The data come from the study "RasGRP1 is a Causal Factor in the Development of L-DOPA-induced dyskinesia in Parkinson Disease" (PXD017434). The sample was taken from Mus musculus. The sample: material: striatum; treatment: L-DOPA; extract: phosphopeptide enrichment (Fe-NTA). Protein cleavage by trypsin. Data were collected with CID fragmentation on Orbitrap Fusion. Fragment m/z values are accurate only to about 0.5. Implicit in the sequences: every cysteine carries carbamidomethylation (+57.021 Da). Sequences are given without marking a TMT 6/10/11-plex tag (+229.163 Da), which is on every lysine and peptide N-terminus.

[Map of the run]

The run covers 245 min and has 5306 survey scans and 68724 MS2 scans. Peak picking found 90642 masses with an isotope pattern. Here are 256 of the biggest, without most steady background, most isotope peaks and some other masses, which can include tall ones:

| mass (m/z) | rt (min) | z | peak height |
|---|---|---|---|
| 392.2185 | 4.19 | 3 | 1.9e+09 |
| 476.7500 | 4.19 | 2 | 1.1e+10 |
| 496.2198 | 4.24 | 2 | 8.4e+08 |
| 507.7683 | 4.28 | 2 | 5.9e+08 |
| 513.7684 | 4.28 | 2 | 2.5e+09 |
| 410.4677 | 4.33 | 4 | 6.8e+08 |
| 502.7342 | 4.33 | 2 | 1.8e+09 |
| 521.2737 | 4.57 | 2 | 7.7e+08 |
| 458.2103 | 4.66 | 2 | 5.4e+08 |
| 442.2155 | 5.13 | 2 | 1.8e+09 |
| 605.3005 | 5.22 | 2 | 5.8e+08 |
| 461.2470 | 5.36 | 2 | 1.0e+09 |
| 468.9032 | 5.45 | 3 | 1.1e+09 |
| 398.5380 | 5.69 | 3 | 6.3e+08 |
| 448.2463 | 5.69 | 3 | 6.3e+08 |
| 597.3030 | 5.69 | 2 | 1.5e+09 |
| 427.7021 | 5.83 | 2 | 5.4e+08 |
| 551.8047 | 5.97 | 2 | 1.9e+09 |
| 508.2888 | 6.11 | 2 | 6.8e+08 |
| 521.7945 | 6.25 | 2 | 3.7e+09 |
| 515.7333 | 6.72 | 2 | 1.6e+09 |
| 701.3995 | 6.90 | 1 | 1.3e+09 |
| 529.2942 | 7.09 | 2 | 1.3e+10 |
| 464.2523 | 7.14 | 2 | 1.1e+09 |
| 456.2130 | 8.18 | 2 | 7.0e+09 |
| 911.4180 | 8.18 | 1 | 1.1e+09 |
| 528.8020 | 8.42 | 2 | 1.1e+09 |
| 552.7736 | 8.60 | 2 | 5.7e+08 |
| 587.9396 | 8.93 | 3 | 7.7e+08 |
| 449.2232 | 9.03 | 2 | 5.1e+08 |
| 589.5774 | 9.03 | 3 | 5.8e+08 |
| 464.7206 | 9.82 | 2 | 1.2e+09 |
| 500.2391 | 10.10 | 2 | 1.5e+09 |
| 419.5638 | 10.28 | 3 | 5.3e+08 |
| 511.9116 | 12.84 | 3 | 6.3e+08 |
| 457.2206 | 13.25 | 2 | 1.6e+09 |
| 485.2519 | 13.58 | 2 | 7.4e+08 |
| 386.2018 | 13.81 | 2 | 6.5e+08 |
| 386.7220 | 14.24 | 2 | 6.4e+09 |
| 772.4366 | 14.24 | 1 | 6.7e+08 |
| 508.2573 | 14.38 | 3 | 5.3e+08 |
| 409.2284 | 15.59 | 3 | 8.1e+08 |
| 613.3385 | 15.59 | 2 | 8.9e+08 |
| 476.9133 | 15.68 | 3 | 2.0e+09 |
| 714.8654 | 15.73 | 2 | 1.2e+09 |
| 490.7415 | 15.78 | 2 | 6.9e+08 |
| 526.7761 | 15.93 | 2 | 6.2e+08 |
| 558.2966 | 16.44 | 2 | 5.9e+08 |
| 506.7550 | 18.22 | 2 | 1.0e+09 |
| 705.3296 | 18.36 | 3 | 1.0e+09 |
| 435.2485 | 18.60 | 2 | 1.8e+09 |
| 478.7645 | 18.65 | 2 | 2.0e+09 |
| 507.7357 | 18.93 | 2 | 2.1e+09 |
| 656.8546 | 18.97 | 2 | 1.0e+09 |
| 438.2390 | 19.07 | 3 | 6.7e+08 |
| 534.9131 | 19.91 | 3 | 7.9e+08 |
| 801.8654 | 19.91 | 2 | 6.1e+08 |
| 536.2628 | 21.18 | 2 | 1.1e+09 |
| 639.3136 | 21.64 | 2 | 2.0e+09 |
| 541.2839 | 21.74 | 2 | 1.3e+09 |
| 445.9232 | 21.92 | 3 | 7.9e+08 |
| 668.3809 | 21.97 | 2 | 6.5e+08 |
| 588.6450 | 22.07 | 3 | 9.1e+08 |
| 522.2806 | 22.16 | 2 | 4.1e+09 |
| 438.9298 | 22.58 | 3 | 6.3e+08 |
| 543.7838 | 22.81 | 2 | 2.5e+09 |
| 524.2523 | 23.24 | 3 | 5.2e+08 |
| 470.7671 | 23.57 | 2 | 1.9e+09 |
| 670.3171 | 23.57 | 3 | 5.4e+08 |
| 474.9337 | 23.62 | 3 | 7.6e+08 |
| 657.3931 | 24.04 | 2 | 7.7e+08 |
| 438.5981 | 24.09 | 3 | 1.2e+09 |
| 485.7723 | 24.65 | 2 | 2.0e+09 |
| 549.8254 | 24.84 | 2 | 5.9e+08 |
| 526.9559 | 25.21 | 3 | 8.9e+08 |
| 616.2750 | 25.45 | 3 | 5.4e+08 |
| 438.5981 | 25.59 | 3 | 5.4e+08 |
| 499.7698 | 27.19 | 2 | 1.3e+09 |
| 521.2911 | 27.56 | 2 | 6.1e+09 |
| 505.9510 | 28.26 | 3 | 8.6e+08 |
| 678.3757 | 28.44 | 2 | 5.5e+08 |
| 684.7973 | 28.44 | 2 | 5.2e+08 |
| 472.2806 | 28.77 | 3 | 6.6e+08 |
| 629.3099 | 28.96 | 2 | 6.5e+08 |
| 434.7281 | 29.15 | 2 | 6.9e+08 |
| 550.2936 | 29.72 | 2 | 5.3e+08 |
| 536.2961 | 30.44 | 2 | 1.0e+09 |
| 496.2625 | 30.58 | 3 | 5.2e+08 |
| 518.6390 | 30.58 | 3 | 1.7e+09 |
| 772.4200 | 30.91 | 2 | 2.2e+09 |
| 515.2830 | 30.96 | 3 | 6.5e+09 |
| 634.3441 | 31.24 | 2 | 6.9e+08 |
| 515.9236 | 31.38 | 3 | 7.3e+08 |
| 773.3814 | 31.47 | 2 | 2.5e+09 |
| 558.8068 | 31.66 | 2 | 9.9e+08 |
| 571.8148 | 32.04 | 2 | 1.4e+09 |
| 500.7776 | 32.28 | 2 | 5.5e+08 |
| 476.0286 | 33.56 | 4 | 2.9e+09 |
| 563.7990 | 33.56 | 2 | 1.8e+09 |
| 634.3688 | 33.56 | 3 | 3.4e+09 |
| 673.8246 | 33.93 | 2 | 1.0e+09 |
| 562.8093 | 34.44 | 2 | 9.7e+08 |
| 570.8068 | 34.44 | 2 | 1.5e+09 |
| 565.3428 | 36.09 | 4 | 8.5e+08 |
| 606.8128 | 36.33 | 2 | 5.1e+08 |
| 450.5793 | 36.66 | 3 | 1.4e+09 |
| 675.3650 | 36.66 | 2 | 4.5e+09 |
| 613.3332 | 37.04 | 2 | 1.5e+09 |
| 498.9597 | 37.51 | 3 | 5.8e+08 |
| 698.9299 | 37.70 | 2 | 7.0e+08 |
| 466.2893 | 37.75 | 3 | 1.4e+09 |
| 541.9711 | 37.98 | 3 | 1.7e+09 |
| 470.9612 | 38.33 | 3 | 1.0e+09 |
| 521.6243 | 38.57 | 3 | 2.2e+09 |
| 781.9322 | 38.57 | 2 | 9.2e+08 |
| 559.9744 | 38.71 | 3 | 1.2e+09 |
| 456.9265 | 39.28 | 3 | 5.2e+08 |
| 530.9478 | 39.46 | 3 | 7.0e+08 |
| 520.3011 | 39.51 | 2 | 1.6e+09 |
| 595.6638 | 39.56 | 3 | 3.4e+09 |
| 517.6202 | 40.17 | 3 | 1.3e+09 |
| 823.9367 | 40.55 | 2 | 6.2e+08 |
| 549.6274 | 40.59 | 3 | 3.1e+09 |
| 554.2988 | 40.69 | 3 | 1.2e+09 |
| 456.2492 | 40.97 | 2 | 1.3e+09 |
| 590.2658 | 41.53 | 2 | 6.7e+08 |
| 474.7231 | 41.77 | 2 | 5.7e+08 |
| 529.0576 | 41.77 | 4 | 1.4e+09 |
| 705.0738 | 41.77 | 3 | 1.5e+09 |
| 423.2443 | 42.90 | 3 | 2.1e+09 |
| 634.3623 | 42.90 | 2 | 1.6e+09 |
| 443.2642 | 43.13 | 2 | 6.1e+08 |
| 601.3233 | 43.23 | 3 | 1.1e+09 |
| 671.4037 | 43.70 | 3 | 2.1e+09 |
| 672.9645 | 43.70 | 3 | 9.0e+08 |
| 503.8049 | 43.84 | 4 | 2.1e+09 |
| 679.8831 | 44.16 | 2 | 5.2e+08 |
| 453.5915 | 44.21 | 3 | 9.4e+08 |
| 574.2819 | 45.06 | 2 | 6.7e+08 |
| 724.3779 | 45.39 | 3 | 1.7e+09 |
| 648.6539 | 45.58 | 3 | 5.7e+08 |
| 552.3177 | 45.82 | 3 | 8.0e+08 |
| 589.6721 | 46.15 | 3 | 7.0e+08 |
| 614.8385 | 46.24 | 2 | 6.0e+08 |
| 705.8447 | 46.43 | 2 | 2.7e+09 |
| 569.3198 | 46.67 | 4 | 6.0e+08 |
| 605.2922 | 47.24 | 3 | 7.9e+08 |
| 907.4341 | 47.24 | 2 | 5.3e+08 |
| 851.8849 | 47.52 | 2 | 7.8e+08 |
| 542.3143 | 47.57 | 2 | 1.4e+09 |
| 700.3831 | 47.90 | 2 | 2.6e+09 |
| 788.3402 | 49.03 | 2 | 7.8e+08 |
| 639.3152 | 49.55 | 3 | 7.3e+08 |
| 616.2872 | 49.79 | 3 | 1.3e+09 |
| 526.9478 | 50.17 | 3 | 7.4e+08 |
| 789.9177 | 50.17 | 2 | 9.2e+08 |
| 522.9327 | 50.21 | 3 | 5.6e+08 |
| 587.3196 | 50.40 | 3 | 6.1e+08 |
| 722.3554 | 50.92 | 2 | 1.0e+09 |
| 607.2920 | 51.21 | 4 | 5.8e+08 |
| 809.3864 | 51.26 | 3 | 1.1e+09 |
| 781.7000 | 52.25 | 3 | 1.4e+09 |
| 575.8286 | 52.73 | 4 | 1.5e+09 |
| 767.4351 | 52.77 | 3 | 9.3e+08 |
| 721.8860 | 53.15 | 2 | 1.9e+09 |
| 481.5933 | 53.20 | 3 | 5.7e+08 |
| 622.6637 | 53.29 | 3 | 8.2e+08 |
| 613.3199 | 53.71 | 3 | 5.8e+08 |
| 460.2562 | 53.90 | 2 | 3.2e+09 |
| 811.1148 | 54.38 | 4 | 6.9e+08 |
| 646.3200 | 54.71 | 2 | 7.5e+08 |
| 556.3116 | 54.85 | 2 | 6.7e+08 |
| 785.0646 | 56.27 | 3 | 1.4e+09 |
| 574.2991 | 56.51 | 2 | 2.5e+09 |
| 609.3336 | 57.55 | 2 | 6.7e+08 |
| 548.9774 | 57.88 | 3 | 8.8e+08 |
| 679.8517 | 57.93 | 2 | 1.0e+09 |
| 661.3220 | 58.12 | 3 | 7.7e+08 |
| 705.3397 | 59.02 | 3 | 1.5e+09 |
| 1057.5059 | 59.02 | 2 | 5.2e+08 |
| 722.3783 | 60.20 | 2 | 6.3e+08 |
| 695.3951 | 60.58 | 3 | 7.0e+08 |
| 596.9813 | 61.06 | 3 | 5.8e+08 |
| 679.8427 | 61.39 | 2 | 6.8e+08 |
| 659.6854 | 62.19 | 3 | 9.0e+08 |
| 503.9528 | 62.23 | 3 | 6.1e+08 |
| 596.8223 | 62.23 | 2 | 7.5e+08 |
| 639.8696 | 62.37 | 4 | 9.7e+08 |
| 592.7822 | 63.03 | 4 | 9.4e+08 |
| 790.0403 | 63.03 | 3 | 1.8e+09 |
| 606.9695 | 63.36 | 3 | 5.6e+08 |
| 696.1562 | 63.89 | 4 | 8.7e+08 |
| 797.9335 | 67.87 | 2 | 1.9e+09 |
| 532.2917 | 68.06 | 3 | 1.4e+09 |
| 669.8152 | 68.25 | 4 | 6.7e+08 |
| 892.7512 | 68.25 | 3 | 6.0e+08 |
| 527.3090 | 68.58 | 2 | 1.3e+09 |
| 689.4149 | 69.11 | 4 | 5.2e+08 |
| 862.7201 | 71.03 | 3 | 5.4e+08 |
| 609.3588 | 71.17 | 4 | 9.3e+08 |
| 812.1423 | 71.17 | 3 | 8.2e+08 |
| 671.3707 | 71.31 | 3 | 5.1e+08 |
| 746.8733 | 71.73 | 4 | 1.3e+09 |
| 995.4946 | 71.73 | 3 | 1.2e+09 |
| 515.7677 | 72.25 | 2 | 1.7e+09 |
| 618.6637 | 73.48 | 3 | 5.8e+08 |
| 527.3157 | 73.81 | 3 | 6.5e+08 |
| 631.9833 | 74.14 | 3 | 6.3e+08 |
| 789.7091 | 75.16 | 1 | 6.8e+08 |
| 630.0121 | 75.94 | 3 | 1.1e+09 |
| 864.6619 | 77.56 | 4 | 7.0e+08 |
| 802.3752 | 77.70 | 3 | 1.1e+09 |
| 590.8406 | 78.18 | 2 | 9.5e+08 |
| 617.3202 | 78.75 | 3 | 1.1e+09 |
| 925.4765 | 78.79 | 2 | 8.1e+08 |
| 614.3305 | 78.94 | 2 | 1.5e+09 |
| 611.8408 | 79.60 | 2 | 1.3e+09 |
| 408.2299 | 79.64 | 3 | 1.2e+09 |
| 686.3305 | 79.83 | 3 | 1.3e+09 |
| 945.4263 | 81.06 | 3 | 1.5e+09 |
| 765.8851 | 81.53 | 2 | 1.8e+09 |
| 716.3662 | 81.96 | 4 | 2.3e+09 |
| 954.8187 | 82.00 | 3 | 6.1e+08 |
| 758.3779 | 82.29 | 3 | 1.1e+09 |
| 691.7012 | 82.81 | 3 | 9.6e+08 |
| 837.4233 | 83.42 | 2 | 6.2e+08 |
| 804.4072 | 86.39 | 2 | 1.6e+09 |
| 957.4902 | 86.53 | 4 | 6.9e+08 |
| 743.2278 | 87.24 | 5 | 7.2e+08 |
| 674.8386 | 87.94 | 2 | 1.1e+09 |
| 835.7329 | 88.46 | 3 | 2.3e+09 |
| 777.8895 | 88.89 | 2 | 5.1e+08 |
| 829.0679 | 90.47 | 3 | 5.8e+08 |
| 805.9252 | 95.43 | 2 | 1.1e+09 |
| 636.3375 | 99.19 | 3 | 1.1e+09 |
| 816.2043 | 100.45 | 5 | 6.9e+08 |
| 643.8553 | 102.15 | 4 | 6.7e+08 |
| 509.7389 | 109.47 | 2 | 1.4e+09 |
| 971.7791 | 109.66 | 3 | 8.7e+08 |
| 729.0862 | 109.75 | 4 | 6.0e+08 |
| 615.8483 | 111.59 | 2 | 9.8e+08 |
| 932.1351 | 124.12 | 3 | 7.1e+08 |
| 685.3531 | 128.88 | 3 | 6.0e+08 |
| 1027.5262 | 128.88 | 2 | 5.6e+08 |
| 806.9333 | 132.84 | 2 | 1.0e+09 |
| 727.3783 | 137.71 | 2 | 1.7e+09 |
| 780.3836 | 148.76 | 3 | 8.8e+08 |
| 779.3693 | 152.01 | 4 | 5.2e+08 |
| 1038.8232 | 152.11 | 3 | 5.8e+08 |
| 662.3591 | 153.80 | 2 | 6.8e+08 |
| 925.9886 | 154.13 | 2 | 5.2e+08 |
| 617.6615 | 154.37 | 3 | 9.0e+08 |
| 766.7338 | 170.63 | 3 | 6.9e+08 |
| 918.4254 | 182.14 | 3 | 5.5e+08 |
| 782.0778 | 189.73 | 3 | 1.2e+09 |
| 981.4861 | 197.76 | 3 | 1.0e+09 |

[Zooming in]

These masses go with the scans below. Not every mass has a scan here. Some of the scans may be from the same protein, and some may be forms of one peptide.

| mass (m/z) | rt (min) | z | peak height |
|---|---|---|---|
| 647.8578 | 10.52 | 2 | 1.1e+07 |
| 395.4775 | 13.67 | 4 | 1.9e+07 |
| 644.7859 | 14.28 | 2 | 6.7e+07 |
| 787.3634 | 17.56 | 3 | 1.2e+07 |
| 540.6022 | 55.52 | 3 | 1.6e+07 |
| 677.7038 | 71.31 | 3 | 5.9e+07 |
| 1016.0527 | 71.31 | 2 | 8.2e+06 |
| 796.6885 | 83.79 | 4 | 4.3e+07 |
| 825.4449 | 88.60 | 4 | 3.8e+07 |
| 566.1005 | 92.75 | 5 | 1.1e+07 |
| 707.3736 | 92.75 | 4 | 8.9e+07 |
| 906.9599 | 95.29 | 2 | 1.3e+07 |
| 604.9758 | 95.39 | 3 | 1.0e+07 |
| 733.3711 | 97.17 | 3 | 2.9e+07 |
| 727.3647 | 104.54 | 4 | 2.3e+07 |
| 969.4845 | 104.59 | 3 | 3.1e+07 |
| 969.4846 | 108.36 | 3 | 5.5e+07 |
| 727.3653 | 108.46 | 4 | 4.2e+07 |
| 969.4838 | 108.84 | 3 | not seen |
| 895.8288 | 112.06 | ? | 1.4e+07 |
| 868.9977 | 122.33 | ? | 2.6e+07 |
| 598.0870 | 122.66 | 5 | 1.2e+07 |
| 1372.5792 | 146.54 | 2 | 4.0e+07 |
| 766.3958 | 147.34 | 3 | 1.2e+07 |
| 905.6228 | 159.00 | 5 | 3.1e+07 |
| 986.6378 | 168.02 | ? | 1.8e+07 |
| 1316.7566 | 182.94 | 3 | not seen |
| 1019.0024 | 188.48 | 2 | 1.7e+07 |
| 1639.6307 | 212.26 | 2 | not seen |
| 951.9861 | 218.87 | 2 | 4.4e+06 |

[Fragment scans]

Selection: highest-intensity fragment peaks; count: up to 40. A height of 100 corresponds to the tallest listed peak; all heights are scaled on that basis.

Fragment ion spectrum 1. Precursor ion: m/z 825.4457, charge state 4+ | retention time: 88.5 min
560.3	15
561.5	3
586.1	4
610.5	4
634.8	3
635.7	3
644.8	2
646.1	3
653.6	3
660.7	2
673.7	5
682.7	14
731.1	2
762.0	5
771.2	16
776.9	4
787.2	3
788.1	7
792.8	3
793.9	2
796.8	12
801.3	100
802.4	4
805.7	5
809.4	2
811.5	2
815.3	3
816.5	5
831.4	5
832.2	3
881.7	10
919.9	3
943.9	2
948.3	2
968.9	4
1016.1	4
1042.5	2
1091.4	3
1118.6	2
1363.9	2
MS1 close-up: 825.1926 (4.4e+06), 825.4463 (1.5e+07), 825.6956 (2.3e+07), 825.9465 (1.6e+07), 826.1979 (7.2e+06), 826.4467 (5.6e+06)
Sequence: DKTESVTSGPLSPEGSPSKS[Phospho]PSK (confidence 75%); DKTESVTSGPLSPEGSPS[Phospho]KSPSK (confidence 15%)
Too few site-determining ions to place the modification firmly.
Source protein: Beta-adducin (Add2, Q9QYB8)
Peaks accounted for under the best match:
y(3) 560.3
y(3) isotope 561.5
b(7)²⁺ 610.5
b(9)²⁺ 682.7
y(11)-H3PO4²⁺ 771.2
precursor-H3PO4⁴⁺ 801.3
y(15)-H3PO4²⁺ 948.3
b(16)²⁺ 1016.1
b(6) 1118.6
b(9) 1363.9

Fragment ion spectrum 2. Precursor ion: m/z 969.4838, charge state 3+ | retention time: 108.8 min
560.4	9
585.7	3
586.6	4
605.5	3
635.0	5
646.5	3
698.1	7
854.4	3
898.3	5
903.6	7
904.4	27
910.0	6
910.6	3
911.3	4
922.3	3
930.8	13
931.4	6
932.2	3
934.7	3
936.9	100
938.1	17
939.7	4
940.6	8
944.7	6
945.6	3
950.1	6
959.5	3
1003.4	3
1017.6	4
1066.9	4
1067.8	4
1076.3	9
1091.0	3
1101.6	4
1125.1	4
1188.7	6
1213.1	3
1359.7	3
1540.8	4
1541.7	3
Sequence: TESVTSGPLSPEGS[Phospho]PSKS[Phospho]PSK (confidence 60%); TESVTSGPLSPEGS[Phospho]PS[Phospho]KSPSK (confidence 15%); TESVTSGPLS[Phospho]PEGSPSKS[Phospho]PSK (confidence 5%)
Too few site-determining ions to place the modification firmly.
Source protein: Beta-adducin (Add2, Q9QYB8)
Peaks accounted for under the best match:
y(3) 560.4
b(4) 646.5
y(9)-H3PO4²⁺ 698.1
y(12)-H3PO4²⁺ 854.4
y(13)-H3PO4²⁺ 911.3
precursor-H3PO4³⁺ 936.9
y(14)-H3PO4²⁺ 959.5
b(9) 1101.6
b(18)-H3PO4²⁺ 1125.1
b(10) 1188.7
b(14)-H3PO4 1540.8
b(14)-H3PO4 isotope 1541.7

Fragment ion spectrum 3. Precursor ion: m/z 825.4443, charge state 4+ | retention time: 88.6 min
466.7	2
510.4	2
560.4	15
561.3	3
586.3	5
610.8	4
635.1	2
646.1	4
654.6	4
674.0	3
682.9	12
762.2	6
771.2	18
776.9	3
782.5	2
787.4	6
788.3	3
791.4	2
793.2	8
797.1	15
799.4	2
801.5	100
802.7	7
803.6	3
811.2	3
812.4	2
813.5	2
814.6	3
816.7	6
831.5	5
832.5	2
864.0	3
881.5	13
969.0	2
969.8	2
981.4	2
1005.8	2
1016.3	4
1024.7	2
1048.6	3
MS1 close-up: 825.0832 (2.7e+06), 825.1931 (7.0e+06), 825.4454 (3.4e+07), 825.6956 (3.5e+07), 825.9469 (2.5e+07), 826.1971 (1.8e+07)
Sequence: DKTESVTSGPLSPEGSPSKS[Phospho]PSK (confidence 60%); DKTESVTSGPLSPEGSPS[Phospho]KSPSK (confidence 10%); DKTESVTSGPLSPEGS[Phospho]PSKSPSK (confidence 10%); DKTESVTSGPLS[Phospho]PEGSPSKSPSK (confidence 5%)
Too few site-determining ions to place the modification firmly.
Source protein: Beta-adducin (Add2, Q9QYB8)
Peaks accounted for under the best match:
y(3) 560.4
y(3) isotope 561.3
y(11)-H3PO4²⁺ or y(10)²⁺ 771.2
y(12)-H3PO4²⁺ 814.6
b(20)-H3PO4³⁺ 881.5

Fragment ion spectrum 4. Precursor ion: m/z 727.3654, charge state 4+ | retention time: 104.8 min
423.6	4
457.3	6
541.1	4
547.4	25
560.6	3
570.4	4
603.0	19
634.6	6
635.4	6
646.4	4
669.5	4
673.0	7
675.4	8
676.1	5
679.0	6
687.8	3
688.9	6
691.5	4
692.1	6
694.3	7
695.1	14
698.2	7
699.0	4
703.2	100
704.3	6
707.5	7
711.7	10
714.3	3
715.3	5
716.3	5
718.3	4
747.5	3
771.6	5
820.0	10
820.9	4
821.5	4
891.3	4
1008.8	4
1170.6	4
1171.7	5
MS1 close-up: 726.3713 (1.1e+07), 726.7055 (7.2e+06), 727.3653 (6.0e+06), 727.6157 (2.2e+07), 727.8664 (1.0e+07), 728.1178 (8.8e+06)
Sequence: TESVTSGPLS[Phospho]PEGS[Phospho]PSKSPSK (confidence 25%); TESVTSGPLSPEGS[Phospho]PSKS[Phospho]PSK (confidence 20%); TESVTSGPLS[Phospho]PEGSPSKS[Phospho]PSK (confidence 15%); TESVTSGPLSPEGS[Phospho]PS[Phospho]KSPSK (confidence 5%)
Too few site-determining ions to place the modification firmly.
Source protein: Beta-adducin (Add2, Q9QYB8), if the peptide is right
Peaks accounted for under the best match:
b(3) 547.4
y(3) 560.6
y(12)³⁺ 603.0
b(4) 646.4
precursor-H3PO4⁴⁺ 703.2
b(5) 747.5
y(11)²⁺ 820.0
b(7) 891.3

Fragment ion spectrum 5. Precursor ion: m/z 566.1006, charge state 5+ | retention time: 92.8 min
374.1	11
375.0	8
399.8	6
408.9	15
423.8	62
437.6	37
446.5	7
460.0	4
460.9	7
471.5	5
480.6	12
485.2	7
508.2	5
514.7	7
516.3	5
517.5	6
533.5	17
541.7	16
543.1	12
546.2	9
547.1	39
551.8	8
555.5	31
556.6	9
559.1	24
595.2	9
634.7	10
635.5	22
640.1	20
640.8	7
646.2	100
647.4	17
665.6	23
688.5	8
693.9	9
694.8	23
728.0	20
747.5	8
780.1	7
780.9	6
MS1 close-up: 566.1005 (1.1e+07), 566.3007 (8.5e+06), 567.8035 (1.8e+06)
Sequence: TESVTSGPLS[Phospho]PEGSPSKSPSK (confidence 45%); TESVTS[Phospho]GPLSPEGSPSKSPSK (confidence 20%); TESVTSGPLSPEGS[Phospho]PSKSPSK (confidence 10%); TESVTSGPLSPEGSPS[Phospho]KSPSK (confidence 5%)
Too few site-determining ions to place the modification firmly.
Source protein: Beta-adducin (Add2, Q9QYB8), if the peptide is right
Peaks accounted for under the best match:
b(2) 460.0
b(10)²⁺ or b(11)-H3PO4²⁺ 634.7
b(4) 646.2
b(5) 747.5
y(11)²⁺ 780.1

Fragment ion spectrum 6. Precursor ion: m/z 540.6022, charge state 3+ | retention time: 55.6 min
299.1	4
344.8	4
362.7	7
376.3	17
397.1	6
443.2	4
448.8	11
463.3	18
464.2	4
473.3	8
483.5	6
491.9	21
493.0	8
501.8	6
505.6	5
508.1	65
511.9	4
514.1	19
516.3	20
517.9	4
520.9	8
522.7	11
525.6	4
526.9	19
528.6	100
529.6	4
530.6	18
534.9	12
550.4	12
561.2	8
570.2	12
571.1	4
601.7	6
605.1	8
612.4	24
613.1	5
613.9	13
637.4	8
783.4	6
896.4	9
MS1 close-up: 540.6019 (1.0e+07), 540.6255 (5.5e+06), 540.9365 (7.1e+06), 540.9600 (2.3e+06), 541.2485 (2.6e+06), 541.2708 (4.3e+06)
Sequence: SSS[Phospho]PDLSSSSK (confidence 45%); S[Phospho]SSPDLSSSSK (confidence 35%); SS[Phospho]SPDLSSSSK (confidence 15%)
Too few site-determining ions to place the modification firmly.
Source protein: Protein furry homolog (Fry, E9Q8I9)
Peaks accounted for under the best match:
y(5)²⁺ 362.7
y(1) 376.3
b(7)-H3PO4²⁺ 443.2
b(6)²⁺ 448.8
y(2) 463.3
y(2) isotope 464.2
b(3)-H3PO4 473.3
precursor-H3PO4³⁺ 508.1
y(8)-H2O²⁺ 516.3
b(8)-H2O²⁺ 526.9
b(9)-H3PO4²⁺ 530.6
precursor-H2O³⁺ 534.9
y(3) 550.4
b(4)-H3PO4 or b(9)-H2O²⁺ 570.2
b(10)-H2O²⁺ 613.9
y(4) 637.4
b(5) 783.4
b(6) 896.4

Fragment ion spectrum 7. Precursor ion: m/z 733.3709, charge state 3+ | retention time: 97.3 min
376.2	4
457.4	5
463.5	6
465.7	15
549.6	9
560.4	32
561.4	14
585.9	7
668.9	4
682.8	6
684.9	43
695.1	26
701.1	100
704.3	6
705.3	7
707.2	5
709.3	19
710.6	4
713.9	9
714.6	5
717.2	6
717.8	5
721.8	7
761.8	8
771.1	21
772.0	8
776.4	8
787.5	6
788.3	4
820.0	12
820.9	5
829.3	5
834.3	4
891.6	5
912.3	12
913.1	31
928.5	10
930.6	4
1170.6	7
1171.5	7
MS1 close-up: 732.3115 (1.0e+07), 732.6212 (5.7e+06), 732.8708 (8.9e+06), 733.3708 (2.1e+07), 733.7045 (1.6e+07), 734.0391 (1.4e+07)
Sequence: TESVTSGPLS[Phospho]PEGSPSK (confidence 98%)
Source protein: Beta-adducin (Add2, Q9QYB8)
Peaks accounted for:
y(1) 376.2
y(2) 463.5
y(7)²⁺ 465.7
y(8)²⁺ 549.6
y(3) 560.4
y(3) isotope 561.4
b(10)-H3PO4²⁺ 585.9
y(11)²⁺ 682.8
precursor-H3PO4³⁺ 701.1
y(5) 704.3
b(14)-H3PO4²⁺ 771.1
b(13)²⁺ 776.4
b(6) 834.3
b(7) 891.6
b(16)²⁺ or y(7)-H2O 912.3
y(7) 930.6
b(10)-H3PO4 1170.6
b(10)-H3PO4 isotope 1171.5

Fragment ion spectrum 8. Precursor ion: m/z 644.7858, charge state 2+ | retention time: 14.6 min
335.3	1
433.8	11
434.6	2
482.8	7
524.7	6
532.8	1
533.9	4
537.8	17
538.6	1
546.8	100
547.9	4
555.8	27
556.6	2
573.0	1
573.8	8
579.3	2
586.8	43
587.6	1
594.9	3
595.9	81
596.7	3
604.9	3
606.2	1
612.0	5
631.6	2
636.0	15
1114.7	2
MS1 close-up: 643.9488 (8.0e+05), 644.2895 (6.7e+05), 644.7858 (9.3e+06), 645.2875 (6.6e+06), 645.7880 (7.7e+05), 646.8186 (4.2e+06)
Sequence: unknown

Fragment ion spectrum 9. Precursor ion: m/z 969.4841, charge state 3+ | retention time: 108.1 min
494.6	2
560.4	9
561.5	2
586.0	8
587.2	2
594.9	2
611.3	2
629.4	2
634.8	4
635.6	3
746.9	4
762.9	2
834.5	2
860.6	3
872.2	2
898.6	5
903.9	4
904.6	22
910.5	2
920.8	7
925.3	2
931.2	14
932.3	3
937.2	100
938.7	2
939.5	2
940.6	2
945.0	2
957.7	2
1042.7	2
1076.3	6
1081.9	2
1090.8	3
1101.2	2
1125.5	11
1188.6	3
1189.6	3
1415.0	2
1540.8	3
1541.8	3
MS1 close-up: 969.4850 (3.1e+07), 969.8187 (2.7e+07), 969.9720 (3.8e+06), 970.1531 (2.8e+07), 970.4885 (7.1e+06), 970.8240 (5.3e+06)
Sequence: TESVTSGPLSPEGS[Phospho]PSKS[Phospho]PSK (confidence 65%); TESVTSGPLS[Phospho]PEGS[Phospho]PSKSPSK (confidence 15%); TESVTSGPLSPEGS[Phospho]PS[Phospho]KSPSK (confidence 5%)
Too few site-determining ions to place the modification firmly.
Source protein: Beta-adducin (Add2, Q9QYB8)
Peaks accounted for under the best match:
y(3) 560.4
y(3) isotope 561.5
y(4)-H3PO4 629.4
y(9)²⁺ 746.9
b(6) 834.5
precursor-H3PO4³⁺ 937.2
b(17)²⁺ 1090.8
b(18)-H3PO4²⁺ 1125.5
b(10) 1188.6
b(10) isotope 1189.6
b(14)-H3PO4 1540.8
b(14)-H3PO4 isotope 1541.8

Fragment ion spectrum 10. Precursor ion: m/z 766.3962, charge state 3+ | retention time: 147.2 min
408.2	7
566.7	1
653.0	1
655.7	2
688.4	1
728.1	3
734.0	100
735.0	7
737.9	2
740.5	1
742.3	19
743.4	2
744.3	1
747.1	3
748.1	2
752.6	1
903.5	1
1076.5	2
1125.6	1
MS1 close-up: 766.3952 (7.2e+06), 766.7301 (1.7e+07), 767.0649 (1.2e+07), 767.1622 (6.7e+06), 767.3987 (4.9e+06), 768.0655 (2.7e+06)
Sequence: not identified

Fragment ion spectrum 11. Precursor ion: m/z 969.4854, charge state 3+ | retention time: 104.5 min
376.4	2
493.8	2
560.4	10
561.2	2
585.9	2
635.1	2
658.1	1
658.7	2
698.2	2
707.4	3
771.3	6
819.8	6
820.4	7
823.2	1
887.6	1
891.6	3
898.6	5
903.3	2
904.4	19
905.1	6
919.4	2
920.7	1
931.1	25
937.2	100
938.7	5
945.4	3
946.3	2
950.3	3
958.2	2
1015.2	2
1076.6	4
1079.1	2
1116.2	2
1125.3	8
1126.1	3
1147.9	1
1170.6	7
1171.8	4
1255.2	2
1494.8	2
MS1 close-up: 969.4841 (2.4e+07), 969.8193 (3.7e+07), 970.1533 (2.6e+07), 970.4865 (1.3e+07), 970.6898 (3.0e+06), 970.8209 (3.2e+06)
Against scan 7, this peptide measures about 708.34 Da heavier. Shared peaks include that scan's b(7), y(1) and y(3).
Sequence: TESVTSGPLS[Phospho]PEGSPSKS[Phospho]PSK (confidence 55%); TESVTSGPLS[Phospho]PEGS[Phospho]PSKSPSK (confidence 10%); TESVTSGPLSPEGS[Phospho]PSKS[Phospho]PSK (confidence 5%)
Too few site-determining ions to place the modification firmly.
Source protein: Beta-adducin (Add2, Q9QYB8), if the peptide is right
Peaks accounted for under the best match:
y(1) 376.4
y(3) 560.4
y(3) isotope 561.2
b(7) 891.6
precursor-H3PO4³⁺ 937.2
b(18)-H3PO4²⁺ 1125.3
b(12) 1494.8

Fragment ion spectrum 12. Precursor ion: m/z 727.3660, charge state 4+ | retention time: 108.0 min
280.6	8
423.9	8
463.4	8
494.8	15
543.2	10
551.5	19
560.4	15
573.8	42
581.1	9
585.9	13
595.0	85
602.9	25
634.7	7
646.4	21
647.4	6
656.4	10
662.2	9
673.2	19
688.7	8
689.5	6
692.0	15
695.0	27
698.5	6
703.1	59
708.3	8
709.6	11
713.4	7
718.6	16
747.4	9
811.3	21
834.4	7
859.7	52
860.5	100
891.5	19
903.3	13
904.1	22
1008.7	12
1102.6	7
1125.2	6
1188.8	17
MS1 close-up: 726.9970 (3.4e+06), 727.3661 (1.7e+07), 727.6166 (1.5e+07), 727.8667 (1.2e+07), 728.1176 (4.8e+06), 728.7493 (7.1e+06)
Compared with scan 7, this peptide measures about 708.34 Da heavier. The peaks in common include scan 7's b(6), b(7), y(2) and y(3).
Sequence: TESVTSGPLS[Phospho]PEGS[Phospho]PSKSPSK (confidence 80%); TESVTSGPLSPEGS[Phospho]PS[Phospho]KSPSK (confidence 10%); TESVTSGPLSPEGS[Phospho]PSKS[Phospho]PSK (confidence 5%)
Too few site-determining ions to place the modification firmly.
Source protein: Beta-adducin (Add2, Q9QYB8)
Peaks accounted for under the best match:
y(3)²⁺ 280.6
y(2) 463.4
b(8)²⁺ 494.8
b(9)²⁺ 551.5
y(3) 560.4
b(10)-H3PO4²⁺ 585.9
y(7)²⁺ 595.0
y(12)³⁺ 602.9
b(4) 646.4
y(15)³⁺ 692.0
precursor-H3PO4⁴⁺ 703.1
b(5) 747.4
b(6) 834.4
b(7) 891.5
b(16)-H3PO4²⁺ or y(12)²⁺ 903.3
y(14)²⁺ 1008.7
b(18)-H3PO4²⁺ 1125.2
y(7) 1188.8

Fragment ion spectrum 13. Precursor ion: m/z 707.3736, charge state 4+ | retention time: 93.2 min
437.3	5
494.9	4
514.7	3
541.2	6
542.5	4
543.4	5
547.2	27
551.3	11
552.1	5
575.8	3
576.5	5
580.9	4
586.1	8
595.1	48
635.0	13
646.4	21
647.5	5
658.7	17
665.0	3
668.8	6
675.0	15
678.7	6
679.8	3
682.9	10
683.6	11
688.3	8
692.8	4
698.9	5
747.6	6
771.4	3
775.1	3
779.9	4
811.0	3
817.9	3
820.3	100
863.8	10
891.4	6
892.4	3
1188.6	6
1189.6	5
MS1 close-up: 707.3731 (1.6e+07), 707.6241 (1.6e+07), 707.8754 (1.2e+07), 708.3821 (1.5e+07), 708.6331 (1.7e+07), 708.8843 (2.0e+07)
Sequence: TESVTSGPLS[Phospho]PEGSPSKSPSK (confidence 45%); TESVTSGPLSPEGSPS[Phospho]KSPSK (confidence 20%); TESVTSGPLSPEGSPSKS[Phospho]PSK (confidence 15%); TESVTSGPLSPEGSPSKSPS[Phospho]K (confidence 5%)
Too few site-determining ions to place the modification firmly.
Source protein: Beta-adducin (Add2, Q9QYB8)
Peaks accounted for under the best match:
b(3) 547.2
b(9)²⁺ 551.3
b(10)-H3PO4²⁺ 586.1
y(7)²⁺ 595.1
b(10)²⁺ 635.0
b(4) 646.4
precursor-H3PO4⁴⁺ 682.9
b(11)²⁺ 683.6
b(12)-H3PO4²⁺ 698.9
b(5) 747.6
y(11)²⁺ 779.9
b(14)-H2O²⁺ 811.0
b(14)²⁺ 820.3
y(12)²⁺ 863.8
b(7) 891.4
b(7) isotope 892.4
y(7) 1188.6
y(7) isotope 1189.6

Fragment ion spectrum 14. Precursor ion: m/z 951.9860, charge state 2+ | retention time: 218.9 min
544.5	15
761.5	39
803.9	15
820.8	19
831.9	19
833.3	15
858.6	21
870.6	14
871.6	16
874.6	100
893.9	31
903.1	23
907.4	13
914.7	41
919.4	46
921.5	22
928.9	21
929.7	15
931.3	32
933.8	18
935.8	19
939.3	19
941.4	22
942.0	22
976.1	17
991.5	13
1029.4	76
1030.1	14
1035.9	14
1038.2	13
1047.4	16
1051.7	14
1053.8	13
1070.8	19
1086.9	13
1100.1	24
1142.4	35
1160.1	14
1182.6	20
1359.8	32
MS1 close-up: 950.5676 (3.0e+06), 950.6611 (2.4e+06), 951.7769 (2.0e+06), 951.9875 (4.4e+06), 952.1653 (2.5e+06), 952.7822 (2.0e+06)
Sequence: VLTAFLPDSSVSGTS[Phospho]L (confidence 50%); VLTAFLPDSSVSGT[Phospho]SL (confidence 20%); VLTAFLPDSSVS[Phospho]GTSL (confidence 15%)
Too few site-determining ions to place the modification firmly.
Source protein: Protein furry homolog (Fry, E9Q8I9)
Peaks accounted for under the best match:
b(5) 761.5
b(6) 874.6
precursor-H3PO4²⁺ 903.1
y(10) 1029.4
y(11) 1142.4
b(11) 1359.8

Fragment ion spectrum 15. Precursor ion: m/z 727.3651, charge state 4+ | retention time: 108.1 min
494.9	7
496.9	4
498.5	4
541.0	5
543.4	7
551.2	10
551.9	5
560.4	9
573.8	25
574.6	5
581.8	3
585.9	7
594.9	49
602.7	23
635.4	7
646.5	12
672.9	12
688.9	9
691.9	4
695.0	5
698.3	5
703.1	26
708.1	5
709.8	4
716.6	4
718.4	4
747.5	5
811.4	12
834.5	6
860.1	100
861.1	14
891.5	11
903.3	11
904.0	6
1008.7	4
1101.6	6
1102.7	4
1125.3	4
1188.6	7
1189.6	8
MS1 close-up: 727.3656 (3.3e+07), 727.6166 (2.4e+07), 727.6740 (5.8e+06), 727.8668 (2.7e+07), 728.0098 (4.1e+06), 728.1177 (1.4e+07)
Compared with scan 7, this peptide measures about 708.34 Da heavier. Recurring here: that scan's b(6), b(7) and y(3).
Sequence: TESVTSGPLSPEGS[Phospho]PSKS[Phospho]PSK (confidence 60%); TESVTSGPLSPEGS[Phospho]PS[Phospho]KSPSK (confidence 10%); TESVTSGPLSPEGSPS[Phospho]KS[Phospho]PSK (confidence 10%); TESVTSGPLS[Phospho]PEGS[Phospho]PSKSPSK (confidence 10%)
Too few site-determining ions to place the modification firmly.
Source protein: Beta-adducin (Add2, Q9QYB8)
Peaks accounted for under the best match:
y(3) 560.4
y(11)³⁺ 573.8
b(10)²⁺ 594.9
y(12)³⁺ 602.7
b(4) 646.5
y(14)³⁺ 672.9
precursor-H3PO4⁴⁺ 703.1
y(8)²⁺ 718.4
b(5) 747.5
b(6) 834.5
y(11)²⁺ 860.1
b(7) 891.5
y(12)²⁺ or b(16)-H2O²⁺ 903.3
y(14)²⁺ 1008.7
b(9) 1101.6
b(9) isotope 1102.7
b(18)-H3PO4²⁺ 1125.3
b(10) 1188.6

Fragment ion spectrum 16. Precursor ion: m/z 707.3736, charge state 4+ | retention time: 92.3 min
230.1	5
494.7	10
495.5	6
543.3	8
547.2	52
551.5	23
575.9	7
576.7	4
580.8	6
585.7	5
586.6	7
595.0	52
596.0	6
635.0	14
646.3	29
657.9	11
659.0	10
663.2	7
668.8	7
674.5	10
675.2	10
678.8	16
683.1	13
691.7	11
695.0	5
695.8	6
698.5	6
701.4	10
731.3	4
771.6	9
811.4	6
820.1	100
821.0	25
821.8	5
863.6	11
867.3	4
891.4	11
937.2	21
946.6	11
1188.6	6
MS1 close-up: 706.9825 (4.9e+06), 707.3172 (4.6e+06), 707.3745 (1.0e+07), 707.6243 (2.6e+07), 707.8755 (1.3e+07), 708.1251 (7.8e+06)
Sequence: TESVTSGPLSPEGSPSKS[Phospho]PSK (confidence 55%); TESVTSGPLSPEGSPSKSPS[Phospho]K (confidence 25%); TESVTSGPLSPEGSPS[Phospho]KSPSK (confidence 10%)
Too few site-determining ions to place the modification firmly.
Source protein: Beta-adducin (Add2, Q9QYB8)
Peaks accounted for under the best match:
b(8)²⁺ 494.7
b(3) 547.2
b(9)²⁺ 551.5
b(10)²⁺ 595.0
b(4) 646.3
y(9)-H3PO4²⁺ 657.9
y(8)²⁺ 678.8
precursor-H3PO4⁴⁺ 683.1
y(10)²⁺ 771.6
y(11)²⁺ 820.1
y(12)²⁺ 863.6
b(7) 891.4
b(10) 1188.6

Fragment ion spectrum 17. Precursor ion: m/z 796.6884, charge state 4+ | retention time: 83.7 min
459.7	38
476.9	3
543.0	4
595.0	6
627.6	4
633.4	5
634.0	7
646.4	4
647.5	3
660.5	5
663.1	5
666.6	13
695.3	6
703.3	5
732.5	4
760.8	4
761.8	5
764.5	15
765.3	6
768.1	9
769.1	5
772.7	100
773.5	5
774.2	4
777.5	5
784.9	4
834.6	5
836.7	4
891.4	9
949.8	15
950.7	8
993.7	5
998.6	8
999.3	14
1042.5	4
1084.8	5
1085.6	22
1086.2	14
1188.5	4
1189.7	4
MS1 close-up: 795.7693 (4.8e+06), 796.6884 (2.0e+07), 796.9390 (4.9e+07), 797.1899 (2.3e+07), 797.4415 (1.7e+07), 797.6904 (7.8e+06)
Sequence: TESVTSGPLSPEGSPSKS[Phospho]PSKK (confidence 50%); TESVTSGPLSPEGS[Phospho]PSKSPSKK (confidence 30%); TESVTSGPLSPEGSPSKSPS[Phospho]KK (confidence 10%); TESVTSGPLSPEGSPS[Phospho]KSPSKK (confidence 5%)
Too few site-determining ions to place the modification firmly.
Source protein: Beta-adducin (Add2, Q9QYB8)
Peaks accounted for under the best match:
y(4)²⁺ 459.7
b(4) 646.4
y(8)-H3PO4²⁺ 764.5
precursor-H3PO4⁴⁺ 772.7
y(10)-H3PO4²⁺ 836.7
b(7) 891.4
y(12)-H3PO4²⁺ or y(11)²⁺ 949.8
y(12)²⁺ 998.6
b(18)-H3PO4²⁺ 1085.6
b(10) 1188.5

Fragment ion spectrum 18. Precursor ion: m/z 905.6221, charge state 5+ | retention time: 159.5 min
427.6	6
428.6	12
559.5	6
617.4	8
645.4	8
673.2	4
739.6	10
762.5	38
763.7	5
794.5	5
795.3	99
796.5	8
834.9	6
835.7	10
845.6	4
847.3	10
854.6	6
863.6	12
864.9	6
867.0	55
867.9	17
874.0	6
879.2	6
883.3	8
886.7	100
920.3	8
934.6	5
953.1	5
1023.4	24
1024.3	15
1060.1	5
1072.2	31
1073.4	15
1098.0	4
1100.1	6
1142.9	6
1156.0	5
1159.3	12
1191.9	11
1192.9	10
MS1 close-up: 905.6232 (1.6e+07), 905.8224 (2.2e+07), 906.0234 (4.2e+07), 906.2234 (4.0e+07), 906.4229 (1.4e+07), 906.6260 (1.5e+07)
Sequence: unidentified

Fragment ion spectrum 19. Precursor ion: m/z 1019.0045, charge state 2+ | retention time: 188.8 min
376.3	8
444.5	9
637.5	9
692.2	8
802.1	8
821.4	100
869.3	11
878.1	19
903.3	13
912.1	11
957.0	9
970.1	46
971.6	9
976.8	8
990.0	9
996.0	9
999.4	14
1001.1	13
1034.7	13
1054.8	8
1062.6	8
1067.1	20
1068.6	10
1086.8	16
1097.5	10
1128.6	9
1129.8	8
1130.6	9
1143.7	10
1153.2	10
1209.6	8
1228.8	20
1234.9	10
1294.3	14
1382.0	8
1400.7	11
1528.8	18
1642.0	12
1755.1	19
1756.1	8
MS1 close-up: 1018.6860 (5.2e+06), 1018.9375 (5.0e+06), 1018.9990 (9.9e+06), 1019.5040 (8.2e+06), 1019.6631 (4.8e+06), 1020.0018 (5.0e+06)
Sequence: LTPAEEESNSLQLLS[Phospho]P (confidence 90%)
Source protein: Metaxin (Mtx3, D3YTP3)
Peaks accounted for:
b(2) 444.5
y(5) 637.5
precursor-H3PO4²⁺ 970.1
a(7) 971.6
b(7) 999.4
b(8)-H2O 1068.6
b(8) 1086.8
b(11) 1400.7
b(12) 1528.8
b(13) 1642.0
b(14) 1755.1
b(14) isotope 1756.1

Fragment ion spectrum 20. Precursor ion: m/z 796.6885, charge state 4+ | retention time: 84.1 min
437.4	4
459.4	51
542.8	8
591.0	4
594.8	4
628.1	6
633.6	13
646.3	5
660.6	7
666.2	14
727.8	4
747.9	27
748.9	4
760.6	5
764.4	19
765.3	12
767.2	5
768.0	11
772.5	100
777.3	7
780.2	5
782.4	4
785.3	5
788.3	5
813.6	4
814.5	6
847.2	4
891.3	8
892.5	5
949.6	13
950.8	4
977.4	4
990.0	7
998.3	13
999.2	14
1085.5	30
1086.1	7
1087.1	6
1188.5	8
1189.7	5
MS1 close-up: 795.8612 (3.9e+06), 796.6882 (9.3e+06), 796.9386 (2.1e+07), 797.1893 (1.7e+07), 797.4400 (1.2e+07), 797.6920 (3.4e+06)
Sequence: TESVTSGPLSPEGSPSKS[Phospho]PSKK (confidence 75%); TESVTSGPLSPEGSPS[Phospho]KSPSKK (confidence 5%)
Too few site-determining ions to place the modification firmly.
Source protein: Beta-adducin (Add2, Q9QYB8)
Peaks accounted for under the best match:
y(4)²⁺ 459.4
y(5)²⁺ 542.8
y(11)³⁺ or y(12)-H3PO4³⁺ 633.6
b(4) 646.3
y(12)³⁺ 666.2
y(8)-H3PO4²⁺ 764.4
precursor-H3PO4⁴⁺ 772.5
b(7) 891.3
b(7) isotope 892.5
y(12)-H3PO4²⁺ 949.6
y(12)²⁺ 998.3
b(18)-H3PO4²⁺ 1085.5
b(10) 1188.5
b(10) isotope 1189.7

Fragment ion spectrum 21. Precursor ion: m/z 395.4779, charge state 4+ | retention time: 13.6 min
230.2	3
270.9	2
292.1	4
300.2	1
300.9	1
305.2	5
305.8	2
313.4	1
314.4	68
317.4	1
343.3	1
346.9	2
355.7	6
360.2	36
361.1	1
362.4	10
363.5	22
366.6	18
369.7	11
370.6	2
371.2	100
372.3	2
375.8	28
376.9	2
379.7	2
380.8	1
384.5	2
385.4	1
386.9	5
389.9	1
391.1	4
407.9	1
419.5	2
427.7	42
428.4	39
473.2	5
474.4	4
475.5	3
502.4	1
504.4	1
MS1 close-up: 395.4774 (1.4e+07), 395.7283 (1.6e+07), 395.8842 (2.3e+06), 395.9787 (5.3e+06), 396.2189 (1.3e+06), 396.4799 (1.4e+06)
Sequence: RATS[Phospho]PQRPK (confidence 75%); RAT[Phospho]SPQRPK (confidence 10%)
Too few site-determining ions to place the modification firmly.
Source protein: Myelin-associated oligodendrocyte basic protein (Mobp, Q9D2P8), if the peptide is right
Peaks accounted for under the best match:
b(4)-H3PO4²⁺ 314.4
b(4)²⁺ 363.5
precursor-H3PO4⁴⁺ 371.2
y(5)²⁺ 427.7

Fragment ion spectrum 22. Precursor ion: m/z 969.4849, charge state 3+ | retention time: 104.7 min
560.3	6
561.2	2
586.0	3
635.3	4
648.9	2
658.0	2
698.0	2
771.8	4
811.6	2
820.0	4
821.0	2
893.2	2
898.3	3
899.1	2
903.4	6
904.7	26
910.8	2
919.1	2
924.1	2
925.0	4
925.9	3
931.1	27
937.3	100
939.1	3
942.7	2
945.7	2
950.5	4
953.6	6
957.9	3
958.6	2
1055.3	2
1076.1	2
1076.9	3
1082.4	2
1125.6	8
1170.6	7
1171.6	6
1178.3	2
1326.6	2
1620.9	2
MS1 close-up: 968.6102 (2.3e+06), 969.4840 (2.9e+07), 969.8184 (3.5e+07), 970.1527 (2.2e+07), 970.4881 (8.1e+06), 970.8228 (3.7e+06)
Sequence: TESVTSGPLS[Phospho]PEGSPSKS[Phospho]PSK (confidence 25%); TESVTSGPLS[Phospho]PEGS[Phospho]PSKSPSK (confidence 25%); TESVTSGPLSPEGS[Phospho]PSKS[Phospho]PSK (confidence 15%); TESVTSGPLS[Phospho]PEGSPS[Phospho]KSPSK (confidence 5%)
Too few site-determining ions to place the modification firmly.
Source protein: Beta-adducin (Add2, Q9QYB8), if the peptide is right
Peaks accounted for under the best match:
y(3) 560.3
y(3) isotope 561.2
precursor-H3PO4³⁺ 937.3

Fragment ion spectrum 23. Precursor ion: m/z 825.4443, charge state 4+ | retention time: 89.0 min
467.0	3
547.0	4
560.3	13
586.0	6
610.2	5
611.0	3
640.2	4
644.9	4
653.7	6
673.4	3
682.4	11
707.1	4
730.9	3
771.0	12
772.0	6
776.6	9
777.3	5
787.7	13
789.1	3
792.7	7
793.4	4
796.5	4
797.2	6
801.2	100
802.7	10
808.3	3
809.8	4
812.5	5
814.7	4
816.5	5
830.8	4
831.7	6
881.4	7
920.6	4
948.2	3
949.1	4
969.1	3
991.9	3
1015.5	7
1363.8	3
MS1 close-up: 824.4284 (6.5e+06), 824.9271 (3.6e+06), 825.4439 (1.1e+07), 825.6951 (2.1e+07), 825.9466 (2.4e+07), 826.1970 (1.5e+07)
Sequence: DKTESVTSGPLSPEGSPSKS[Phospho]PSK (confidence 50%); DKTESVTSGPLSPEGS[Phospho]PSKSPSK (confidence 25%); DKTESVTSGPLSPEGSPS[Phospho]KSPSK (confidence 10%); DKTESVTSGPLSPEGSPSKSPS[Phospho]K (confidence 5%)
Too few site-determining ions to place the modification firmly.
Source protein: Beta-adducin (Add2, Q9QYB8)
Peaks accounted for under the best match:
y(3) 560.3
y(7)-H3PO4²⁺ 586.0
b(9)²⁺ 682.4
b(10)²⁺ 730.9
y(11)-H3PO4²⁺ 771.0
b(11)²⁺ 787.7
precursor-H3PO4⁴⁺ 801.2
y(12)-H3PO4²⁺ 814.7
y(15)-H3PO4²⁺ 948.2
b(9) 1363.8

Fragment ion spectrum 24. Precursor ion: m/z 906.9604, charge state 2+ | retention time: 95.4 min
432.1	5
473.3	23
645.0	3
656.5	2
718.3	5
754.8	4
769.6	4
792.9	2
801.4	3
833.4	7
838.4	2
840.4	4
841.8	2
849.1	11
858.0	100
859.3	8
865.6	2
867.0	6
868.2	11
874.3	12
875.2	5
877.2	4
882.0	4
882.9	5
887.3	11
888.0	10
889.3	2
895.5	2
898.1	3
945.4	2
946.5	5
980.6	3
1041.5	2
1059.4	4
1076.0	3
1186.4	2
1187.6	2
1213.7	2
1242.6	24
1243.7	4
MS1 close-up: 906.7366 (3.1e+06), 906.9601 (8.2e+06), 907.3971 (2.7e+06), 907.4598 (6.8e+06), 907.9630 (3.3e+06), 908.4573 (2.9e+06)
Sequence: SDANTDLIGGS[Phospho]PK (confidence 99%)
Source protein: Monocarboxylate transporter 1 (Slc16a1, P53986)
Peaks accounted for:
b(2) 432.1
y(2) 473.3
y(5)-H3PO4 656.5
b(5) 718.3
y(6)-H3PO4 769.6
b(6) 833.4
precursor-H3PO4²⁺ 858.0
precursor-H2O²⁺ 898.1
b(7) 946.5
y(7) 980.6
b(8)-H2O 1041.5
b(8) 1059.4
b(11)-H3PO4 1242.6
b(11)-H3PO4 isotope 1243.7

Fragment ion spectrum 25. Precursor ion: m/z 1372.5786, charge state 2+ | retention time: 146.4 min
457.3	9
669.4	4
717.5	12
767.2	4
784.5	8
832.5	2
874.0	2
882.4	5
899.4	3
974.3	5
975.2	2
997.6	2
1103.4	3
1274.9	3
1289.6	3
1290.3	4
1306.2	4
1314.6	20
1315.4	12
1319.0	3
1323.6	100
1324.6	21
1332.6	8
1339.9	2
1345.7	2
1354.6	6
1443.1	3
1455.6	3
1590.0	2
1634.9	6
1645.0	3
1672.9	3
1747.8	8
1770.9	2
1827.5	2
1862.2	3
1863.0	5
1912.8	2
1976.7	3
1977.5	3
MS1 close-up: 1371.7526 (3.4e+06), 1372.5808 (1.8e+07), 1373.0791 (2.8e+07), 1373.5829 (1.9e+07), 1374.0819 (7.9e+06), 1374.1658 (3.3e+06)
Sequence: SAS[Phospho]PDDDLGSSNWEAADLGNEER (confidence 75%); S[Phospho]ASPDDDLGSSNWEAADLGNEER (confidence 10%)
Too few site-determining ions to place the modification firmly.
Source protein: Small acidic protein (Smap, Q9R0P4)
Peaks accounted for under the best match:
b(3)-H3PO4 457.3
b(5)-H3PO4 669.4
y(6) 717.5
b(5) 767.2
b(6)-H3PO4 784.5
y(7) 832.5
b(6) 882.4
b(7)-H3PO4 899.4
y(9) 974.3
y(9) isotope 975.2
b(7) 997.6
y(10) 1103.4
y(11) 1289.6
precursor-H3PO4²⁺ 1323.6
b(12) 1455.6
y(15) 1634.9
b(14)-H3PO4 1672.9
y(16) 1747.8
b(14) 1770.9
y(17) 1863.0
b(16) 1912.8

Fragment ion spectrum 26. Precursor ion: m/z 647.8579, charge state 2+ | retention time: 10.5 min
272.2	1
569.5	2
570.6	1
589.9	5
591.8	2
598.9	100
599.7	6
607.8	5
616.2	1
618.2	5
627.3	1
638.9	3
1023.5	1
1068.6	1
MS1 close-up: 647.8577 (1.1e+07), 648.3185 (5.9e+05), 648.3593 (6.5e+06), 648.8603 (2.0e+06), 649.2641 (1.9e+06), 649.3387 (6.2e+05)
Sequence: none found

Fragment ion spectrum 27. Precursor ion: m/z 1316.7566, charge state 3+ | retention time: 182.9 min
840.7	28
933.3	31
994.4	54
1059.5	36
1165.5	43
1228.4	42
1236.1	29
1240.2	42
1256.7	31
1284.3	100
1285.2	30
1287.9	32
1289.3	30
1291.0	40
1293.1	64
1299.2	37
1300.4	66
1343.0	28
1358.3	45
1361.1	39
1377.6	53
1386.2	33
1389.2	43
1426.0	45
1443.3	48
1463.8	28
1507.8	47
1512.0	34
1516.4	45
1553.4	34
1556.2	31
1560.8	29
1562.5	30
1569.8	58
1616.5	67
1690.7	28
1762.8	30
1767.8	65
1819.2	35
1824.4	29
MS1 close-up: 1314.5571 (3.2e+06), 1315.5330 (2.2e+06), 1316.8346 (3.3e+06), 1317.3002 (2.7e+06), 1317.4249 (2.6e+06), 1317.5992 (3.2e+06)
Sequence: unidentified

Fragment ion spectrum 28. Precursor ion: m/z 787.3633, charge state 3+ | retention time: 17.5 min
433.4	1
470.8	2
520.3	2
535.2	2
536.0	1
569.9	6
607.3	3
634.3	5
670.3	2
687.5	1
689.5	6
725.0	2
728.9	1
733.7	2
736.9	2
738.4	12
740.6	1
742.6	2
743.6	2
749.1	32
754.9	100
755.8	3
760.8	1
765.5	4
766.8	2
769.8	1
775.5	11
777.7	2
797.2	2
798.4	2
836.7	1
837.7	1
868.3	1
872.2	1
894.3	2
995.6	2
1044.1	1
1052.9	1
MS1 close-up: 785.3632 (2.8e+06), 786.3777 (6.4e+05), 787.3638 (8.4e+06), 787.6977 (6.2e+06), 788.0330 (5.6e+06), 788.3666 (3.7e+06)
Sequence: SSHENRES[Phospho]ETEGTSSGK (confidence 95%)
Source protein: Zinc finger with KRAB and SCAN domains 16 (Zkscan16, A2ALW2)
Peaks accounted for:
b(7)²⁺ 535.2
b(8)-H3PO4²⁺ 569.9
y(4) 607.3
b(9)-H3PO4²⁺ 634.3
b(4) 670.3
b(10)-H2O²⁺ 725.0
b(11)-H3PO4²⁺ 749.1
precursor-H3PO4³⁺ 754.9
y(6) 765.5
y(8) 995.6

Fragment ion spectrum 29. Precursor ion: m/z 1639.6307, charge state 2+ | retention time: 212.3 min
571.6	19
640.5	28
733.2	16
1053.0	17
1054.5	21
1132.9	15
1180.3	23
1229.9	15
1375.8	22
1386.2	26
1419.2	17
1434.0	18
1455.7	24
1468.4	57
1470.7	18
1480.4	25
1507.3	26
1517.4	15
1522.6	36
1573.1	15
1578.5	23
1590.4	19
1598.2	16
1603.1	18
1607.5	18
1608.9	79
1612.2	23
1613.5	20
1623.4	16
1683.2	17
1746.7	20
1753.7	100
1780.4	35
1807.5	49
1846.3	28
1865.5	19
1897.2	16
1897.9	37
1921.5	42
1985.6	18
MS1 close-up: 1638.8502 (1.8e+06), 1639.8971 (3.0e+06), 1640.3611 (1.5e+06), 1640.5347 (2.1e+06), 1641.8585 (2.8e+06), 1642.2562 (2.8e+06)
Sequence: unknown

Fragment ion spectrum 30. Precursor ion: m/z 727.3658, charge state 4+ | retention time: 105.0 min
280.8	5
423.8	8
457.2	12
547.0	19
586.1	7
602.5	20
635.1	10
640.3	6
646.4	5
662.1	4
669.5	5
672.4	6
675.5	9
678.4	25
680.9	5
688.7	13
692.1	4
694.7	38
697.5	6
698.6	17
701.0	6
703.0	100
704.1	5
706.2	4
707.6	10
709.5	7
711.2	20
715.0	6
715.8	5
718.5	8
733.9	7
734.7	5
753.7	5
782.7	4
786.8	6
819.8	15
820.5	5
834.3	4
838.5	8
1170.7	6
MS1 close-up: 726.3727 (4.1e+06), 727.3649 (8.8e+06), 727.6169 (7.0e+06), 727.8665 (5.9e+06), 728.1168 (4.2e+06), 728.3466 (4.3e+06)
Sequence: TESVTSGPLS[Phospho]PEGSPSKS[Phospho]PSK (confidence 25%); TESVTSGPLSPEGS[Phospho]PSKS[Phospho]PSK (confidence 15%); TESVTSGPLS[Phospho]PEGSPSKSPS[Phospho]K (confidence 15%); TESVTSGPLS[Phospho]PEGS[Phospho]PSKSPSK (confidence 10%)
Too few site-determining ions to place the modification firmly.
Source protein: Beta-adducin (Add2, Q9QYB8), if the peptide is right
Peaks accounted for under the best match:
y(3)²⁺ 280.8
y(11)³⁺ or b(3) 547.0
b(10)²⁺ or y(7)²⁺ 635.1
b(4) 646.4
y(8)²⁺ 678.4
precursor-H3PO4⁴⁺ 703.0
y(4)-H2O 709.5
b(6) 834.3

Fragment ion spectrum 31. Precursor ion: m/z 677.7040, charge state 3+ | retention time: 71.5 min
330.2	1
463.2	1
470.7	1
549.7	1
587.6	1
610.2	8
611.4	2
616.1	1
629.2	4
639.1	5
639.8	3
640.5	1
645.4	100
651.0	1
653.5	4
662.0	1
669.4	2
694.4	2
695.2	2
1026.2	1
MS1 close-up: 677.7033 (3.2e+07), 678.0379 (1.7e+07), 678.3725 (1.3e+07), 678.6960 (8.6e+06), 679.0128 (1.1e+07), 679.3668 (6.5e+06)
Sequence: GYIMGINLGEGSYAK (confidence 90%)
Source protein: Testis-specific serine/threonine-protein kinase 1 (Tssk1b, Q61241)
Peaks accounted for:
y(3) 610.2
y(3) isotope 611.4
b(10)²⁺ 639.8
y(11)²⁺ 669.4

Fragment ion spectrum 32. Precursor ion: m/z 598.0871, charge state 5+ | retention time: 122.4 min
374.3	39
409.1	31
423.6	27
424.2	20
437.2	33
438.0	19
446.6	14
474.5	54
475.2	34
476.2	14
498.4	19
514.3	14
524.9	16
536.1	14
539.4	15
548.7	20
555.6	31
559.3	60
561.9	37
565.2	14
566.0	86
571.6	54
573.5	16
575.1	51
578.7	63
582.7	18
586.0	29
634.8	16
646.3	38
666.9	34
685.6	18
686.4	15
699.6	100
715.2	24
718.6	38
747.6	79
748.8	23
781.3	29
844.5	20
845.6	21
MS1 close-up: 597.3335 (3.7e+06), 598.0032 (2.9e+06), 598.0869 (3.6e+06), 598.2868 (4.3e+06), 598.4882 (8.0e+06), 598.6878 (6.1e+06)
Sequence: no confident match

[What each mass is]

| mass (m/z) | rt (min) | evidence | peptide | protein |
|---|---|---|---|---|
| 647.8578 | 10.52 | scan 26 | unknown | - |
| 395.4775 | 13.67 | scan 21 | RATS[Phospho]PQRPK (uncertain) | Mobp, if the peptide is right |
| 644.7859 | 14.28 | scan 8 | unknown | - |
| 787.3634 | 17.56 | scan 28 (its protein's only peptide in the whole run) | SSHENRES[Phospho]ETEGTSSGK | Zkscan16 (rests on one peptide) |
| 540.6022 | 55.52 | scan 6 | SSS[Phospho]PDLSSSSK (site uncertain) | Fry |
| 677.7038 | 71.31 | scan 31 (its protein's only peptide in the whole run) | GYIMGINLGEGSYAK | Tssk1b (rests on one peptide) |
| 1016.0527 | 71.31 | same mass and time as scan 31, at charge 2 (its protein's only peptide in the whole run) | GYIMGINLGEGSYAK | Tssk1b (rests on one peptide) |
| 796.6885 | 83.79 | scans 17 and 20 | TESVTSGPLSPEGSPSKS[Phospho]PSKK (site uncertain) | Add2 |
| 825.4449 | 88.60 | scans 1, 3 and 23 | DKTESVTSGPLSPEGSPSKS[Phospho]PSK (site uncertain) | Add2 |
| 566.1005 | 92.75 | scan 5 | TESVTSGPLS[Phospho]PEGSPSKSPSK (only a guess) | Add2, if the peptide is right |
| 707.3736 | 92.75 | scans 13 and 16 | TESVTSGPLSPEGSPSKS[Phospho]PSK (site uncertain) | Add2 |
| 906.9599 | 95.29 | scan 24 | SDANTDLIGGS[Phospho]PK | Slc16a1 |
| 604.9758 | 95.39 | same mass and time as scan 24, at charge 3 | SDANTDLIGGS[Phospho]PK | Slc16a1 |
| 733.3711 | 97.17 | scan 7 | TESVTSGPLS[Phospho]PEGSPSK | Add2 |
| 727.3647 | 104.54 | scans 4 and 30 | TESVTSGPLS[Phospho]PEGS[Phospho]PSKSPSK (only a guess) | Add2, if the peptide is right |
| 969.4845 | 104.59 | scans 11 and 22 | TESVTSGPLS[Phospho]PEGSPSKS[Phospho]PSK (uncertain) | Add2, if the peptide is right |
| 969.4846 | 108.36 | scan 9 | TESVTSGPLSPEGS[Phospho]PSKS[Phospho]PSK (site uncertain) | Add2 |
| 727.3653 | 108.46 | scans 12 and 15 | TESVTSGPLS[Phospho]PEGS[Phospho]PSKSPSK (site uncertain) | Add2 |
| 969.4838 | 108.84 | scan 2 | TESVTSGPLSPEGS[Phospho]PSKS[Phospho]PSK (site uncertain) | Add2 |
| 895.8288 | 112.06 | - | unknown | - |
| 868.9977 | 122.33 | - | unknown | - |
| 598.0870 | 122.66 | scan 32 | unknown | - |
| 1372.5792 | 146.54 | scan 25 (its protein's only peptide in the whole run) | SAS[Phospho]PDDDLGSSNWEAADLGNEER (site uncertain) | Smap (rests on one peptide) |
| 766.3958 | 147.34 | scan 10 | unknown | - |
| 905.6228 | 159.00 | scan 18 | unknown | - |
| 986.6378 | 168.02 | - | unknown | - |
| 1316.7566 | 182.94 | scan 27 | unknown | - |
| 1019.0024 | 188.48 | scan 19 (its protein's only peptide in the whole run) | LTPAEEESNSLQLLS[Phospho]P | Mtx3 (rests on one peptide) |
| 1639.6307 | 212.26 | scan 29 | unknown | - |
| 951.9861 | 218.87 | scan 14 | VLTAFLPDSSVSGTS[Phospho]L (site uncertain) | Fry |

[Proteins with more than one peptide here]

- Scans 1, 2, 3, 7, 9, 12, 13, 15, 16, 17, 20 and 23: 4 peptides of Beta-adducin (Add2, Q9QYB8). These scans cover residues 681-704 of its 725 residues. Scans 4, 5, 11, 22 and 30 may belong here too.
- Scans 6 and 14: 2 peptides of Protein furry homolog (Fry, E9Q8I9). These scans cover residues 1938-1948 and 3005-3020 of its 3020 residues.